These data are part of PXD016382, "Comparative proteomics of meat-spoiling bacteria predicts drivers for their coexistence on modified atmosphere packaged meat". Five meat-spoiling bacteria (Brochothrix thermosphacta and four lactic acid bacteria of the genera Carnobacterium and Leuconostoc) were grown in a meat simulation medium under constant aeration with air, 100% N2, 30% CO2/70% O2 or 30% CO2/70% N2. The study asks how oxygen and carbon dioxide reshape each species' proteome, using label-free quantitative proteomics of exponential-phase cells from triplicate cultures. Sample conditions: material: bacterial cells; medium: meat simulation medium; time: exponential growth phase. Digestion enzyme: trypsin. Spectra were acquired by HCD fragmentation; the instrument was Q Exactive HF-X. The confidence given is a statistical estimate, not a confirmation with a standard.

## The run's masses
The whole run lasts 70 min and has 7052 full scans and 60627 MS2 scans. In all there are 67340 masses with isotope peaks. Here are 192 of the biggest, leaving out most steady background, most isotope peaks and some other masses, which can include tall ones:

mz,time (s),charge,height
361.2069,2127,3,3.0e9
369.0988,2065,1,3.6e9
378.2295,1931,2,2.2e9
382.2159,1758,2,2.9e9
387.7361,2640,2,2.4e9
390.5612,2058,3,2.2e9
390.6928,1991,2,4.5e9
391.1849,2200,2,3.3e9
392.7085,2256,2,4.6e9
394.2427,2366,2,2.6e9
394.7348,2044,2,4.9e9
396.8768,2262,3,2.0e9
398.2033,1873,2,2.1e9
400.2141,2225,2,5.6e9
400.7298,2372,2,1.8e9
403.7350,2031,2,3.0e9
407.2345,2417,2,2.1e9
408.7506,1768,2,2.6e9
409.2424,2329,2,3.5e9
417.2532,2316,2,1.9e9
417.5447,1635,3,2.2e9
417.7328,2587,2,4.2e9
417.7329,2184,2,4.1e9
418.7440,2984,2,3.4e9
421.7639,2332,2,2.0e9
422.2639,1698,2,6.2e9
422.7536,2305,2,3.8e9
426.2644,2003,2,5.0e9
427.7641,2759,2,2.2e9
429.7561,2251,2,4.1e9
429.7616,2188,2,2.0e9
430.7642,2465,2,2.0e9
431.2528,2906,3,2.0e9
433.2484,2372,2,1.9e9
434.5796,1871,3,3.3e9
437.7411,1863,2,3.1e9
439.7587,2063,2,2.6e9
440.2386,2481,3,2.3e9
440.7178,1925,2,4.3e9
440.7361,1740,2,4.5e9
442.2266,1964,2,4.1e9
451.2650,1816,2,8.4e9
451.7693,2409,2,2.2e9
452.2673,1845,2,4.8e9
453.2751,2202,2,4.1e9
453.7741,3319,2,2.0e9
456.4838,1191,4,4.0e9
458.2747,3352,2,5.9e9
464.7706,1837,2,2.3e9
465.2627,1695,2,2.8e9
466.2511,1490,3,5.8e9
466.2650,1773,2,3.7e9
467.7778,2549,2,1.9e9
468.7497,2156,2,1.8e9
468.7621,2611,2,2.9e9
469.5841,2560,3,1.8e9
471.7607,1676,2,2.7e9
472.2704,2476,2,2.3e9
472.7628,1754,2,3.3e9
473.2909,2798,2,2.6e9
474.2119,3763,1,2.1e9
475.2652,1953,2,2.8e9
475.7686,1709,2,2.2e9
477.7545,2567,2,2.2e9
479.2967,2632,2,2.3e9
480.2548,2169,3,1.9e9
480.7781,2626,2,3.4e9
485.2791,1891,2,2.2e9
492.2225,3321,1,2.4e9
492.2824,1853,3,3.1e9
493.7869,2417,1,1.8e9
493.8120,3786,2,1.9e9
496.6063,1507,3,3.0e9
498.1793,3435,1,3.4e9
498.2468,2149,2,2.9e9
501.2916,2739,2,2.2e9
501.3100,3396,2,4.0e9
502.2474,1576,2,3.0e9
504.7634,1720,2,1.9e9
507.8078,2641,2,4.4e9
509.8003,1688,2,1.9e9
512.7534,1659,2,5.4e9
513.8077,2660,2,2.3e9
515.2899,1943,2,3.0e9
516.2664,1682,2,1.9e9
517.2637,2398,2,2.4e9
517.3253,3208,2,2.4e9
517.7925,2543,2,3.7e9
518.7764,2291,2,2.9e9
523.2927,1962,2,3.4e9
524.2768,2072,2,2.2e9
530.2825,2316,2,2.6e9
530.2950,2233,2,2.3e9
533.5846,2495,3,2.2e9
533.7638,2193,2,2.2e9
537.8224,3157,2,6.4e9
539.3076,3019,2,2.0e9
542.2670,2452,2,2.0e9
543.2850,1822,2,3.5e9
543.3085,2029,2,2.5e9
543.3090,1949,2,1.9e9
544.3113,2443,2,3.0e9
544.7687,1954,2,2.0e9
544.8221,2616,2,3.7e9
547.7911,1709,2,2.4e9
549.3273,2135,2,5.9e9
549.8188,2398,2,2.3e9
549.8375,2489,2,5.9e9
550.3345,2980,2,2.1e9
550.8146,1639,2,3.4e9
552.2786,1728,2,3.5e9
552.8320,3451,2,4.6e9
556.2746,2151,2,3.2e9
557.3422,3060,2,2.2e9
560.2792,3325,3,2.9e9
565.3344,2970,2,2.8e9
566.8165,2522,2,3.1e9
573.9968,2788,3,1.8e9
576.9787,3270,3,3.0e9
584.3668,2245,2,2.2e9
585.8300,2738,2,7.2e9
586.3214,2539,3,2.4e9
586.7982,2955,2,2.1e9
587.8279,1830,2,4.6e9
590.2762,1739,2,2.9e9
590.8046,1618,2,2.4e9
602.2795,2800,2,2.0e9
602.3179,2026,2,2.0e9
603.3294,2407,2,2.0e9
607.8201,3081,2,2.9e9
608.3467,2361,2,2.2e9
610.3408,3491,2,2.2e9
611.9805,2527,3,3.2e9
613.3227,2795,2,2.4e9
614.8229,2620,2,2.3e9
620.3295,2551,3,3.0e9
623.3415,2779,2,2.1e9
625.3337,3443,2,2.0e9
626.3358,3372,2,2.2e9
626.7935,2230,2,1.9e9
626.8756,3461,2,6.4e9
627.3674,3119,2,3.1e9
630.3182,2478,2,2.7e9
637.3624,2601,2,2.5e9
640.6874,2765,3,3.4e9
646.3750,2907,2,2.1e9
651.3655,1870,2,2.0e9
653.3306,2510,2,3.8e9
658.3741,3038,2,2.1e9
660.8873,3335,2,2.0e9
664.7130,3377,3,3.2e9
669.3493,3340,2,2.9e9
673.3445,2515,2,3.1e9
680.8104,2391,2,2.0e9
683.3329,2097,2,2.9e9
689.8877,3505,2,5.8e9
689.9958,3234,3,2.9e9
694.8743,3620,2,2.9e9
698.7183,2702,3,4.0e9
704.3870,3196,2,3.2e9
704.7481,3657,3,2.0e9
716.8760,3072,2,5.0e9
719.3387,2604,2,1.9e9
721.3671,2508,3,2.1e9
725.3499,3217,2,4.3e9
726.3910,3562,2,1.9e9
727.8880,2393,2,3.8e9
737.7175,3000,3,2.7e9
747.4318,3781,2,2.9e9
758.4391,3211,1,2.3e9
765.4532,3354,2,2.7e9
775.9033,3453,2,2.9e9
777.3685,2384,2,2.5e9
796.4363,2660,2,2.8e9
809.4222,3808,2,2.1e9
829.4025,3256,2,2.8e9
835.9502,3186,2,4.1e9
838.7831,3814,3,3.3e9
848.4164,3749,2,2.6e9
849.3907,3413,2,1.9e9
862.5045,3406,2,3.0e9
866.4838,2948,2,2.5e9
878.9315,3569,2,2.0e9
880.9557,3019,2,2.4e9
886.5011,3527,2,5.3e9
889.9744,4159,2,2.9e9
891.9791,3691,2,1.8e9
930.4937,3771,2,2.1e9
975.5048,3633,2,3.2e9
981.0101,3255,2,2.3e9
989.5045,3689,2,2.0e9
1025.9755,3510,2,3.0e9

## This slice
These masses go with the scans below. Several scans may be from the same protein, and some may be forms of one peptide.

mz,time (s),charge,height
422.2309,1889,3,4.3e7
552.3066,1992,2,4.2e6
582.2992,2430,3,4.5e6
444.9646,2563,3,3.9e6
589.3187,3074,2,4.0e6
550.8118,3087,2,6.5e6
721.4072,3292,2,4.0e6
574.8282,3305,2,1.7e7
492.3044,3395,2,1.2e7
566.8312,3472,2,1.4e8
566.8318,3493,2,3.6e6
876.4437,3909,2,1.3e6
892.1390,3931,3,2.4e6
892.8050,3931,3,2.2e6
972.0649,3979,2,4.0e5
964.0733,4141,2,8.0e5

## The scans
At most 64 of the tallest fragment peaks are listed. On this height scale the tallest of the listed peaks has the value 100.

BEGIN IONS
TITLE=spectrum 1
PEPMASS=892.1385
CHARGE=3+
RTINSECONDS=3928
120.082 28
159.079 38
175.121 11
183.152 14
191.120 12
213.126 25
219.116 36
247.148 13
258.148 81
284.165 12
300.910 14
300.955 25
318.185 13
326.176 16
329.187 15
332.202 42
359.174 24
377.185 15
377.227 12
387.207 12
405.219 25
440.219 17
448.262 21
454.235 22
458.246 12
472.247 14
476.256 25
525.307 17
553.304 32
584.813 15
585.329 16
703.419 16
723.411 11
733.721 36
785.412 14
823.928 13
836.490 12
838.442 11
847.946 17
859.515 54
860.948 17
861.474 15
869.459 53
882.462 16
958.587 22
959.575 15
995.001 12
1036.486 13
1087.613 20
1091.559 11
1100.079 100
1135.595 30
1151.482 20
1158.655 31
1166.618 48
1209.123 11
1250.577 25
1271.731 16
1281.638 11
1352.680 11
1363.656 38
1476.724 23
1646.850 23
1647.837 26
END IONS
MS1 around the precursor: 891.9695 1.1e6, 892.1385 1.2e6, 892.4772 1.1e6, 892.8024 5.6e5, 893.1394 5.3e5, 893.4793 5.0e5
Candidate: SAVFAPLDNIGLIIVDEEHETTYK (fairly confident)
From: Replication restart protein PriA (priA, A0AB35FZ05)
Peak assignments:
Imm-F	120.082
b2+	159.079
b3+	258.148
int(AVF)	318.185
int(PLD)	326.176
b4-H2O+	387.207
b4+	405.219
int(PLDN)	440.219
a5+	448.262
b5-H2O+	458.246
b5+	476.256
int(PLDNI)	553.304
y14++	823.928
y17++	995.001
y19-NH3++	1091.559
y19++	1100.079
y20++	1135.595
y21++	1209.123
y10+	1250.577
y11+	1363.656
y14+	1646.850

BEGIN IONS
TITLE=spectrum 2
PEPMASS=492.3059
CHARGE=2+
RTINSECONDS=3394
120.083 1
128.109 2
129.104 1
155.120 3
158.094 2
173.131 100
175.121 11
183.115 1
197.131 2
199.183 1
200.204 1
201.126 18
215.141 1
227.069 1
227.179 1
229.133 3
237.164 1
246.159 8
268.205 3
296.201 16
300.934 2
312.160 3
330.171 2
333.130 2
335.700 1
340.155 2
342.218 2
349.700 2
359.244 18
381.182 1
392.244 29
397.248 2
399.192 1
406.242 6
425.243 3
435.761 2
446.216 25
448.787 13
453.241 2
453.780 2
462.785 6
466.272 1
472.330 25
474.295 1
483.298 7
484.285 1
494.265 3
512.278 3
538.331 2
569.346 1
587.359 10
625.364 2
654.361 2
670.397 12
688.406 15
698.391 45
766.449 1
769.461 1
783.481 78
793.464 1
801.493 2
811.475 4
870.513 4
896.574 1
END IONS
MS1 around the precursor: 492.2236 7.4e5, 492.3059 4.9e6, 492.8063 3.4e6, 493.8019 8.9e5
Candidate: SLIT[Dehydrated]DIIAR (leaning)
From: Enolase (eno, A0AB35G0D6), if the peptide is right
Peak assignments:
y1-NH3+	158.094
a2+	173.131
y1+	175.121
b2-H2O+	183.115
int(IT[Dehydrated])	197.131
int(LI-CO)	199.183
b2+	201.126
int(LI)	227.179
y2-NH3+	229.133
y2+	246.159
b3-H2O+	296.201
int(IT[Dehydrated]D)	312.160
y6++	335.700
y3-NH3+	342.218
y3+	359.244
y7++	392.244
b4+	397.248
int(LIT[Dehydrated]D)	425.243
y8++	448.787
y4+	472.330
precursor-H2O++	483.298
a5+	484.285
b5-H2O+	494.265
b5+	512.278
y5-H2O+	569.346
y5+	587.359
b6+	625.364
y6+	670.397
y7-NH3+	766.449
y7+	783.481
y8+	896.574

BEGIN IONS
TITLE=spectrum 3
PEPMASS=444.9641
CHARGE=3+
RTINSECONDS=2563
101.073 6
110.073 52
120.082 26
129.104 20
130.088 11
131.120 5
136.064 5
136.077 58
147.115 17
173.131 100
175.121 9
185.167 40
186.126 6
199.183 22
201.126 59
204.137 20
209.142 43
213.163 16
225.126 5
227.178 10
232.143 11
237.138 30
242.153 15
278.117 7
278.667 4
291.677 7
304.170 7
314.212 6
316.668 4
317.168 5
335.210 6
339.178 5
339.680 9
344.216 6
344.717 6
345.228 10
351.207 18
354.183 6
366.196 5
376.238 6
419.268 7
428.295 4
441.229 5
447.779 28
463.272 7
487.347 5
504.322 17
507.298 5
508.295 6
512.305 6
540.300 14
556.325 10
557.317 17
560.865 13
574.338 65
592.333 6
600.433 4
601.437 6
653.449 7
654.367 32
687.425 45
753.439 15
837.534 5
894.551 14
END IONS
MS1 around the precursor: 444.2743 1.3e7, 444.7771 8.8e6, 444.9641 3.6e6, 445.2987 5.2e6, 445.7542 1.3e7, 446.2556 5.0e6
Candidate: VIILGPSPKPIAK (confident)
From: Replication restart protein PriA (priA, A0AB35FZ05)
Peak assignments:
y1-H2O+	129.104
y1-NH3+	130.088
y1+	147.115
a2+	185.167
y2-NH3+	201.126
b2+	213.163
y3-NH3+	314.212
y8++	419.268
y4+	428.295
y9++	447.779
y10++	504.322
y11++	560.865
y6+	653.449
y8+	837.534
y9+	894.551
Likely interfering peptide: HVFGVFGK, 2+, precursor 445.75. Ions: y2+ 204.137, b2+ 237.138, y3+ 351.207, b4+ 441.229, y5+ 507.298, b5+ 540.300, y6+ 654.367, y7+ 753.439

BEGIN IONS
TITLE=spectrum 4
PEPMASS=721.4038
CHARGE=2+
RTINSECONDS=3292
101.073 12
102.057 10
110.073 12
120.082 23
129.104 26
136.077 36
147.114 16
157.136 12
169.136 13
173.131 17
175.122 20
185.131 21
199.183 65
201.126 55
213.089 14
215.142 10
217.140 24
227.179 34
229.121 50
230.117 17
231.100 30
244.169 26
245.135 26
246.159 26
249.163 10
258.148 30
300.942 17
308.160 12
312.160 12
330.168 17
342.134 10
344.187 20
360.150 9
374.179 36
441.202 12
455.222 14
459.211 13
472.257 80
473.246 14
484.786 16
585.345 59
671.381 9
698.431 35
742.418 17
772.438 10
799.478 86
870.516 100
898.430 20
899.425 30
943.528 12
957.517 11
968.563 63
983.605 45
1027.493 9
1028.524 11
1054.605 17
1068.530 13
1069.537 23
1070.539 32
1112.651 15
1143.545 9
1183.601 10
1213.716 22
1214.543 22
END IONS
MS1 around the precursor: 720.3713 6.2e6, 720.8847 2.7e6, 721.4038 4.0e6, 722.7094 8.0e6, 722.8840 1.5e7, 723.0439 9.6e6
Candidate: VETELATLLPEAR (fairly confident)
From: Replication restart protein PriA (priA, A0AB35FZ05)
Peak assignments:
Imm-E	102.057
y1+	175.122
a2+	201.126
b2+	229.121
y2+	246.159
b3-H2O+	312.160
b3+	330.168
int(TEL)	344.187
b4-H2O+	441.202
b4+	459.211
y4+	472.257
y5+	585.345
y6+	698.431
y7+	799.478
y8+	870.516
y9+	983.605
y10+	1112.651

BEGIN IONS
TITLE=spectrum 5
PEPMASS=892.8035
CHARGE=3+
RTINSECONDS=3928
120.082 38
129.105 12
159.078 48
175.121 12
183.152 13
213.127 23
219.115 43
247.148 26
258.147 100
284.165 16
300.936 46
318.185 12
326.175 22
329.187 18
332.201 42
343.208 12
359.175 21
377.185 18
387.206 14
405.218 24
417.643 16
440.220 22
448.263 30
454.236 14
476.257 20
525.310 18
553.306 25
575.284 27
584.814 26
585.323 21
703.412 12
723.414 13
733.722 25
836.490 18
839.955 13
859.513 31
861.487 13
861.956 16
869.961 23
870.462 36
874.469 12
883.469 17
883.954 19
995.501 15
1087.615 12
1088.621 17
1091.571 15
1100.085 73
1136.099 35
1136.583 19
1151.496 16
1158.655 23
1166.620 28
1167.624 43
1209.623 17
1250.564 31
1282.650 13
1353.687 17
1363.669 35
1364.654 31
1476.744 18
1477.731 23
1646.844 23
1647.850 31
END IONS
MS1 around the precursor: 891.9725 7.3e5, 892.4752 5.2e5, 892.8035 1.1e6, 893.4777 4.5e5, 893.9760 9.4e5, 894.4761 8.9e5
Candidate: SAVFAPLDN[Deamidated]IGLIIVDEEHETTYK at M+1 (leaning); or SAVFAPLDNIGLIIVDEEHETTYK at M+2 (doubtful)
From: Replication restart protein PriA (priA, A0AB35FZ05)
Peak assignments (top candidate):
Imm-F	120.082
y1-H2O+	129.105
b2+	159.078
b3+	258.147
int(AVF)	318.185
int(PLD)	326.175
b4-H2O+	387.206
b4+	405.218
a5+	448.263
b5+	476.257
y17++	995.501
y19-H2O++	1091.571
y20++	1136.099
y9+	1151.496
y21++	1209.623
y10+	1250.564
y11+	1363.669
y12+	1476.744
y14+	1646.844
y14+ isotope	1647.850

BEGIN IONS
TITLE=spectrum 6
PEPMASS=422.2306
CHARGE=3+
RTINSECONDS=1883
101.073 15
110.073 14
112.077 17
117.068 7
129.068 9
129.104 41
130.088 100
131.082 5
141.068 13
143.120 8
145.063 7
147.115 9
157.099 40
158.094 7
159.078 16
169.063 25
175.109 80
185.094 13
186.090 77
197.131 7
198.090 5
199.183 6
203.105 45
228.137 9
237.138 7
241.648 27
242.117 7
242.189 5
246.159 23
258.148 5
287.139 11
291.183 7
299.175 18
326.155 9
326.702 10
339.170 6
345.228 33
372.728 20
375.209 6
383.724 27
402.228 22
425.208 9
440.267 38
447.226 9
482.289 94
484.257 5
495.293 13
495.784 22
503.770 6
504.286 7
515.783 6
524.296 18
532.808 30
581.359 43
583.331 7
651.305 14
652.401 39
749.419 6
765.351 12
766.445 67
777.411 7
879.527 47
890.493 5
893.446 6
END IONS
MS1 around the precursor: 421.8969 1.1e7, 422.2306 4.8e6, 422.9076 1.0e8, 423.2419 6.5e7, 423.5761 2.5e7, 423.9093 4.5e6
Candidate: unknown

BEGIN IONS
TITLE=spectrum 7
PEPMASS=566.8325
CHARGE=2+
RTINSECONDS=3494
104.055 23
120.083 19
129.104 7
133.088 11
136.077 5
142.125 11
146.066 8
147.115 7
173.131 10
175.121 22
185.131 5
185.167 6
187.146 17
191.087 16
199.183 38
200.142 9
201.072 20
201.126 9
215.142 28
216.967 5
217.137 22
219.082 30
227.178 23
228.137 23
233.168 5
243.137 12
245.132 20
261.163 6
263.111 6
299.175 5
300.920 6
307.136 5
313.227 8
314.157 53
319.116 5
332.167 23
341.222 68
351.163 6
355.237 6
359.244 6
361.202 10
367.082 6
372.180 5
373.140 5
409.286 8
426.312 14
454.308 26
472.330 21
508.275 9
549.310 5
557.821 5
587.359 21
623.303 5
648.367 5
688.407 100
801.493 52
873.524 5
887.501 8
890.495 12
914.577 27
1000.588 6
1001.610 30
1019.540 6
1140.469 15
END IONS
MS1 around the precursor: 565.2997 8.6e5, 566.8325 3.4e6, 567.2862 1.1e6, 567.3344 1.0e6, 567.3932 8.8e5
Candidate: MSLITDIIAR (confident)
From: Enolase (eno, A0AB35G0D6)
Peak assignments:
Imm-M	104.055
int(SL-CO)	173.131
y1+	175.121
int(IA)	185.131
int(IT-CO)	187.146
a2+	191.087
int(LI-CO)	199.183
b2-H2O+	201.072
int(SL)	201.126
int(IT)	215.142
b2+	219.082
int(LI)	227.178
b3-H2O+	314.157
b3+	332.167
y3+	359.244
y4+	472.330
precursor-H2O++	557.821
y5+	587.359
y6+	688.407
y7+	801.493
b8+	887.501
y8+	914.577
y9+	1001.610

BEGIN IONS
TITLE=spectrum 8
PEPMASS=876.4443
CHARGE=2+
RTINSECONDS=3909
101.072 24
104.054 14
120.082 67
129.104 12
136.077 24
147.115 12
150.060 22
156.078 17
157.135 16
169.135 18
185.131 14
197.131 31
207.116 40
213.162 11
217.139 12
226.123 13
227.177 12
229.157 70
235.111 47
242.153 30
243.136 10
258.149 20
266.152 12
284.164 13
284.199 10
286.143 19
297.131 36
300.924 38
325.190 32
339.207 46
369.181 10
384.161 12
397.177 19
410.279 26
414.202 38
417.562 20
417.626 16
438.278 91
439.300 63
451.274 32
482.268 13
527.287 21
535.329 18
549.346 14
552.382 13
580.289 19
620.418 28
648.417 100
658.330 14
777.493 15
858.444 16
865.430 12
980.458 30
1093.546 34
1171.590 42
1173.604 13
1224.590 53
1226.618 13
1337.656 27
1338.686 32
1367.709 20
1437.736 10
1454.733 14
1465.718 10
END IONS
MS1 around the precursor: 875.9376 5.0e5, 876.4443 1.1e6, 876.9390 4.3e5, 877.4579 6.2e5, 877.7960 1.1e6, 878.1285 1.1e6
Candidate: N[Deamidated]GLQLMIDREPVSFM at M+1 (fairly confident)
From: Replication restart protein PriA (priA, A0AB35FZ05)
Peak assignments:
Imm-Q	101.072
Imm-M	104.054
Imm-F	120.082
y1+	150.060
a3+	258.149
int(PVS-H2O)	266.152
int(PVS)	284.164
b3+	286.143
y2+	297.131
y3+	384.161
b4-NH3+	397.177
b4+	414.202
b5+	527.287
y5+	580.289
b6+	658.330
y7+	865.430
y8+	980.458
y9+	1093.546
b10+	1171.590
y10+	1224.590
y11+	1337.656
b12+	1367.709
b13-NH3+	1437.736
b13+	1454.733
y12+	1465.718

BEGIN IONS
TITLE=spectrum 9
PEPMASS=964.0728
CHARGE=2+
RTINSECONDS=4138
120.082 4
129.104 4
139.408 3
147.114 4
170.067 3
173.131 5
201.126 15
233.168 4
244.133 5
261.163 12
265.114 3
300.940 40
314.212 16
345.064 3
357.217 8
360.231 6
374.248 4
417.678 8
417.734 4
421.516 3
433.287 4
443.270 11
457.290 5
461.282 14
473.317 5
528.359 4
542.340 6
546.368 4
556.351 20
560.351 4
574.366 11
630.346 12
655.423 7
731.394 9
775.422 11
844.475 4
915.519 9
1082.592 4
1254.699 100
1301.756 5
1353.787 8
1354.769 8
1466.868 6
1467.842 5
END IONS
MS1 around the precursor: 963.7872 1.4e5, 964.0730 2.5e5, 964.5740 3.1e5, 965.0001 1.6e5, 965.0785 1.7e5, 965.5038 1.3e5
Candidate: TVLFLVPEIALTPQMVR (confident)
From: Replication restart protein PriA (priA, A0AB35FZ05)
Peak assignments:
Imm-F	120.082
a2+	173.131
b2+	201.126
int(LF-CO)	233.168
int(LF)	261.163
b3+	314.212
int(VLF)	360.231
int(LFL)	374.248
a4+	433.287
b4-H2O+	443.270
int(FLVP)	457.290
b4+	461.282
int(VLFL)	473.317
a5+	546.368
b5-H2O+	556.351
b5+	574.366
y5+	630.346
b6-H2O+	655.423
y6+	731.394
y7+	844.475
y8+	915.519
y11+	1254.699
y13+	1466.868

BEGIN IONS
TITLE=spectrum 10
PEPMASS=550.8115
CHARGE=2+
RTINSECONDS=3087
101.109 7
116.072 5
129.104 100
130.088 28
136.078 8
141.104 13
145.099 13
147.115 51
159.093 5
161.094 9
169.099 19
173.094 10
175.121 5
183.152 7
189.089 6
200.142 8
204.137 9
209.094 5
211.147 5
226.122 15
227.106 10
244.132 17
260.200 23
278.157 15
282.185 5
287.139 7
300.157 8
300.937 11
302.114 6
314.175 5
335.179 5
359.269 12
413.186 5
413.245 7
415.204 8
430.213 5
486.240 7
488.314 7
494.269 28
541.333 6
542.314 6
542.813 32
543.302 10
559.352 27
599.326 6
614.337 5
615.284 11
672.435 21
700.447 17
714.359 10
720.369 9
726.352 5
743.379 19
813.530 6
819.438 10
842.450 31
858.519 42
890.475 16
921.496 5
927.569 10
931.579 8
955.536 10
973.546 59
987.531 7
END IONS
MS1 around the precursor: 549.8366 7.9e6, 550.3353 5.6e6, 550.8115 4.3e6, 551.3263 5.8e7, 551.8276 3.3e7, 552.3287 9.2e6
Candidate: LPAVDVIDMK (confident)
From: Replication restart protein PriA (priA, A0AB35FZ05)
Peak assignments:
Imm-K	101.109
y1-H2O+	129.104
y1-NH3+	130.088
y1+	147.115
a2+	183.152
b2+	211.147
y2+	278.157
b3+	282.185
y9++	494.269
y6+	720.369
y7+	819.438
y8+	890.475
y9+	987.531
Likely interfering peptide: TANIDVLVVR, 2+, precursor 550.34. Ions: b2+ 173.094, y1+ 175.121, b3+ 287.139, y6+ 700.447, y7+ 813.530, y8+ 927.569

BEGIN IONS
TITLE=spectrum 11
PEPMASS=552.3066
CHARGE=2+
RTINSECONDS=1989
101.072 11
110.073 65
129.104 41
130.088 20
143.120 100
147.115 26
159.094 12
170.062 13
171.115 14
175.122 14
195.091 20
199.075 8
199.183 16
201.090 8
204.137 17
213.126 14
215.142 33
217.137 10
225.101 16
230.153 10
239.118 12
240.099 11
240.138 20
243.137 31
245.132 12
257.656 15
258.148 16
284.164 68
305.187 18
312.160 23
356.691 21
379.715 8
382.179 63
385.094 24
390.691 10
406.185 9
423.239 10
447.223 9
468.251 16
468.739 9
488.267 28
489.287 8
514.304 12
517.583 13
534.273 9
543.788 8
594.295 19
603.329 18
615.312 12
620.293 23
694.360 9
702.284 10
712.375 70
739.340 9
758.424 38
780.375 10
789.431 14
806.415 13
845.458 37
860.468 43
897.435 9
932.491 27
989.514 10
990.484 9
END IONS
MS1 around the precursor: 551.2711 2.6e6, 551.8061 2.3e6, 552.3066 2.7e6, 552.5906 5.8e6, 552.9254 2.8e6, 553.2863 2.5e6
Candidate: IEASVNVTNR at M+1 (fairly confident)
From: Replication restart protein PriA (priA, A0AB35FZ05)
Peak assignments:
y1+	175.122
a2+	215.142
b2+	243.137
y4+	489.287
y5+	603.329
y7+	789.431
y8+	860.468
y9+	989.514

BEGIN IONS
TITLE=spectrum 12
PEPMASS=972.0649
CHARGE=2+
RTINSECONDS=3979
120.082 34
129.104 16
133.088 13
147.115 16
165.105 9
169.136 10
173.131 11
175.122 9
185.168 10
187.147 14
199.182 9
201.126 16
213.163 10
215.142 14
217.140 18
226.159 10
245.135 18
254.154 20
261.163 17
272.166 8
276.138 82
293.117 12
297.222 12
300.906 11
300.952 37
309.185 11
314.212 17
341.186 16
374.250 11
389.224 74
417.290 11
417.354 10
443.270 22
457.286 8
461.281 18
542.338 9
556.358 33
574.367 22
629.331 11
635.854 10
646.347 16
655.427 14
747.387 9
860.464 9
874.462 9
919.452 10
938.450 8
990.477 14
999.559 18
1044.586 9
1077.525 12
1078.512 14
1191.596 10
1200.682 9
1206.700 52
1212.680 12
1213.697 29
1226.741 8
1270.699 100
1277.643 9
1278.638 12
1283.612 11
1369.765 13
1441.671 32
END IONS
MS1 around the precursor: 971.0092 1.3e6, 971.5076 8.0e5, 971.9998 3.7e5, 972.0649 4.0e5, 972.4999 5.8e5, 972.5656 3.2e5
Against scan 9, the neutral mass is about 15.98 Da heavier. Recurring here: scan 9's b2+, b3+, b4+ and b5+. Moved by the same mass: scan 9's y6+ to 747.387, y11+ to 1270.699.
Candidate: TVLFLVPEIALTPQM[Oxidation]VR (confident)
From: Replication restart protein PriA (priA, A0AB35FZ05)
Peak assignments:
Imm-F	120.082
a2+	173.131
y1+	175.122
b2+	201.126
b3+	314.212
int(LFL)	374.250
b4-H2O+	443.270
int(FLVP)	457.286
b4+	461.281
b5-H2O+	556.358
b5+	574.367
y11++	635.854
y5+	646.347
b6-H2O+	655.427
y6+	747.387
y11-CH4SO+	1206.700
y11+	1270.699
y12+	1369.765

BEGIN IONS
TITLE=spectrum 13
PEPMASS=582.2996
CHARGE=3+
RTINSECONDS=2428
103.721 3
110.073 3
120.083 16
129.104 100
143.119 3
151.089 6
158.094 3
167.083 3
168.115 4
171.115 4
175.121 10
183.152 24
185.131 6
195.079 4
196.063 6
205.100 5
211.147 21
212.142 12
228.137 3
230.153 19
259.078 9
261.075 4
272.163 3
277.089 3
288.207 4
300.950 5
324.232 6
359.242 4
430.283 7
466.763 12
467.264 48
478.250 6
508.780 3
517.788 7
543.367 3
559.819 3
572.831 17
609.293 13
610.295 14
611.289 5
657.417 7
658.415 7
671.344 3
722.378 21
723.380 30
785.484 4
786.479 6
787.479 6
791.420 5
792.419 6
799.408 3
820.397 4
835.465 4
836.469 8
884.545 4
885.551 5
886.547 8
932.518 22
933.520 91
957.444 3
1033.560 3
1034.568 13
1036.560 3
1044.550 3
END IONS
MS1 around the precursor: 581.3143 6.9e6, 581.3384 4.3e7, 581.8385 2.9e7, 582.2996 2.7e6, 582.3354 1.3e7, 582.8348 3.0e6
Candidate: FGAQTAVLHSGLSDGER (fairly confident)
From: Replication restart protein PriA (priA, A0AB35FZ05)
Peak assignments:
Imm-H	110.073
Imm-F	120.083
y1-NH3+	158.094
y1+	175.121
b2+	205.100
y13++	671.344
y16++	799.408
y8+	820.397
y9+	957.444
Likely interfering peptide: KTPIIMMTAR, 2+, precursor 581.34. Ions: b2+ 230.153, y4+ 478.250, y5+ 609.293, y6+ 722.378, y7+ 835.465, y8+ 932.518, y9+ 1033.560

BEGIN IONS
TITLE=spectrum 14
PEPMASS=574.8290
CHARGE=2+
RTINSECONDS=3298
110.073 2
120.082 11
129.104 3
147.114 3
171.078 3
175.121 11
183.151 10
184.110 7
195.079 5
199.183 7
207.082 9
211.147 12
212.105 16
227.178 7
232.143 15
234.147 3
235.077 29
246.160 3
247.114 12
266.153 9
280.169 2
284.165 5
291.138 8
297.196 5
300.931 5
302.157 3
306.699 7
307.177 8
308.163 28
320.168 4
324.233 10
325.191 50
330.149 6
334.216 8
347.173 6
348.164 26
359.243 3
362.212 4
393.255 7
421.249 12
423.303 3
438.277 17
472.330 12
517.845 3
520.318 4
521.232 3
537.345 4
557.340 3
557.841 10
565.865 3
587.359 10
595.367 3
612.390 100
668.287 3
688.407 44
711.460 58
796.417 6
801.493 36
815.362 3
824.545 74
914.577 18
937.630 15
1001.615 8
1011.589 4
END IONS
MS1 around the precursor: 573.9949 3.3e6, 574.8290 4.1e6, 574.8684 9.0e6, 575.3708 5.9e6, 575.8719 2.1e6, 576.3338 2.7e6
Compared with scan 7, this peptide measures about 15.99 Da heavier. The peaks in common include scan 7's y1+, y3+, y4+, y5+, y6+, y7+, y8+ and y9+. Moved by the same mass: that scan's b2+ to 235.077, b3+ to 348.164.
Candidate: M[Oxidation]SLITDIIAR (confident)
From: Enolase (eno, A0AB35G0D6)
Peak assignments:
b2-CH4SO+	171.078
y1+	175.121
a2+	207.082
b2+	235.077
y2+	246.160
b3-CH4SO+	284.165
a3+	320.168
b3-H2O+	330.149
b3+	348.164
y3+	359.243
y4+	472.330
y5+	587.359
y6+	688.407
y7+	801.493
y8+	914.577
y9+	1001.615
Likely interfering peptide: NPIIVPILNR, 2+, precursor 574.87. Ions: b2+ 212.105, b3+ 325.191, b4+ 438.277, b5+ 537.345, y5+ 612.390, y6+ 711.460, y7+ 824.545, y8+ 937.630

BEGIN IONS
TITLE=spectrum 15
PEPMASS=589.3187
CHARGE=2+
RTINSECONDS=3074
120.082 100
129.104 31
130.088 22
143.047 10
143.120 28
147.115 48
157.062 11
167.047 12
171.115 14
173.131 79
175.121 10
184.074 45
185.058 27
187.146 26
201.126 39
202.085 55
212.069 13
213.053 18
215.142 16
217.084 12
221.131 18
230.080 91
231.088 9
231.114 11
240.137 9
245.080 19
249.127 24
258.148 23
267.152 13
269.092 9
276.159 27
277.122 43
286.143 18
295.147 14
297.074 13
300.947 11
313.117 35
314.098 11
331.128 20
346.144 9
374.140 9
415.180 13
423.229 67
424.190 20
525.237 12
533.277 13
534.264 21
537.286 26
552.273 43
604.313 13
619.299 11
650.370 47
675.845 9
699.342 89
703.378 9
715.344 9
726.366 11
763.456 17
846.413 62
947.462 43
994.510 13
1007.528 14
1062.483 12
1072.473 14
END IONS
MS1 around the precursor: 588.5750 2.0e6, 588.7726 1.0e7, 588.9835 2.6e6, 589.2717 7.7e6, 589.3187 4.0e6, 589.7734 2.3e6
Candidate: GLDEILYQAR (fairly confident)
From: Replication restart protein PriA (priA, A0AB35FZ05)
Peak assignments:
a2+	143.120
b2+	171.115
y1+	175.121
a3+	258.148
b3+	286.143
y4+	537.286
y5+	650.370
y6+	763.456
y8+	1007.528
Likely interfering peptide: NDTFFEFEK, 2+, precursor 588.77. Ions: y1+ 147.115, b2+ 230.080, y2+ 276.159, b3+ 331.128, y3+ 423.229, y4+ 552.273, y5+ 699.342, y6+ 846.413, y7+ 947.462

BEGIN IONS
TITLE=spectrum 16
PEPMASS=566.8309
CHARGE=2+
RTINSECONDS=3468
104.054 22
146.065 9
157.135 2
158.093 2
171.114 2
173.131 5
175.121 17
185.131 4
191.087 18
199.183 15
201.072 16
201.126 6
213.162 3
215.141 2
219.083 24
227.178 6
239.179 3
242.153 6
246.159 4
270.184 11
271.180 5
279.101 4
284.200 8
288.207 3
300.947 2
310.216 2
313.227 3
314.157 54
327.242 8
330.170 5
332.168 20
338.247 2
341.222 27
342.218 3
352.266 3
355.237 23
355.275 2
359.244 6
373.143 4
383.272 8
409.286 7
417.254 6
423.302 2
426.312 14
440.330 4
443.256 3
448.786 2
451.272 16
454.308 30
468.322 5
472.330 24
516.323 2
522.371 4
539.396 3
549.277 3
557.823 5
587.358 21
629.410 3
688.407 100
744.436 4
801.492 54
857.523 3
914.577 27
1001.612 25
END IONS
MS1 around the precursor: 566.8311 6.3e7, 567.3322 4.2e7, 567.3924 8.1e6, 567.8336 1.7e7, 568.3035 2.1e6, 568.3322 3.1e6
The same precursor as scan 7 and at about the same time. Shared peaks include that scan's y1+, y3+, y4+, y5+, y6+, y7+, y8+ and y9+.
Candidate: MSLITDIIAR (confident)
From: Enolase (eno, A0AB35G0D6)
Peak assignments:
Imm-M	104.054
int(IA-CO)	157.135
y1-NH3+	158.093
int(SL-CO)	173.131
y1+	175.121
int(IA)	185.131
a2+	191.087
int(LI-CO)	199.183
b2-H2O+	201.072
int(SL)	201.126
int(IT)	215.141
b2+	219.083
int(LI)	227.178
y2+	246.159
b3-H2O+	314.157
int(ITD)	330.170
b3+	332.168
y3-NH3+	342.218
y3+	359.244
int(LITD)	443.256
y8-H2O++	448.786
y4+	472.330
precursor-H2O++	557.823
y5+	587.358
y6+	688.407
y7+	801.492
y8+	914.577
y9+	1001.612

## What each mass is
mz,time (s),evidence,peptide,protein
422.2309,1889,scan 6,no label,-
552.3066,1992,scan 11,IEASVNVTNR at M+1,priA
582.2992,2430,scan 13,FGAQTAVLHSGLSDGER,priA
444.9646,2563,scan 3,VIILGPSPKPIAK,priA
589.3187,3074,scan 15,GLDEILYQAR,priA
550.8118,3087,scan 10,LPAVDVIDMK,priA
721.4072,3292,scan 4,VETELATLLPEAR,priA
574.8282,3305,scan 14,M[Oxidation]SLITDIIAR,eno
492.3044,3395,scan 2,SLIT[Dehydrated]DIIAR (uncertain),"eno, if the peptide is right"
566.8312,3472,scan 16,MSLITDIIAR,eno
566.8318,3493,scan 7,MSLITDIIAR,eno
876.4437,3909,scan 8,N[Deamidated]GLQLMIDREPVSFM at M+1,priA
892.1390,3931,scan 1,SAVFAPLDNIGLIIVDEEHETTYK,priA
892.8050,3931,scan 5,SAVFAPLDN[Deamidated]IGLIIVDEEHETTYK at M+1 (uncertain),priA
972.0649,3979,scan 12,TVLFLVPEIALTPQM[Oxidation]VR,priA
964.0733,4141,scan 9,TVLFLVPEIALTPQMVR,priA

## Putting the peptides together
- Scans 1, 3, 4, 5, 8, 9, 10, 11, 12, 13 and 15: 9 peptides of Replication restart protein PriA (priA, A0AB35FZ05). These scans cover residues 136-145, 164-173, 320-336, 342-358, 378-401, 459-468, 570-582, 744-756 and 791-805 of its 805 residues.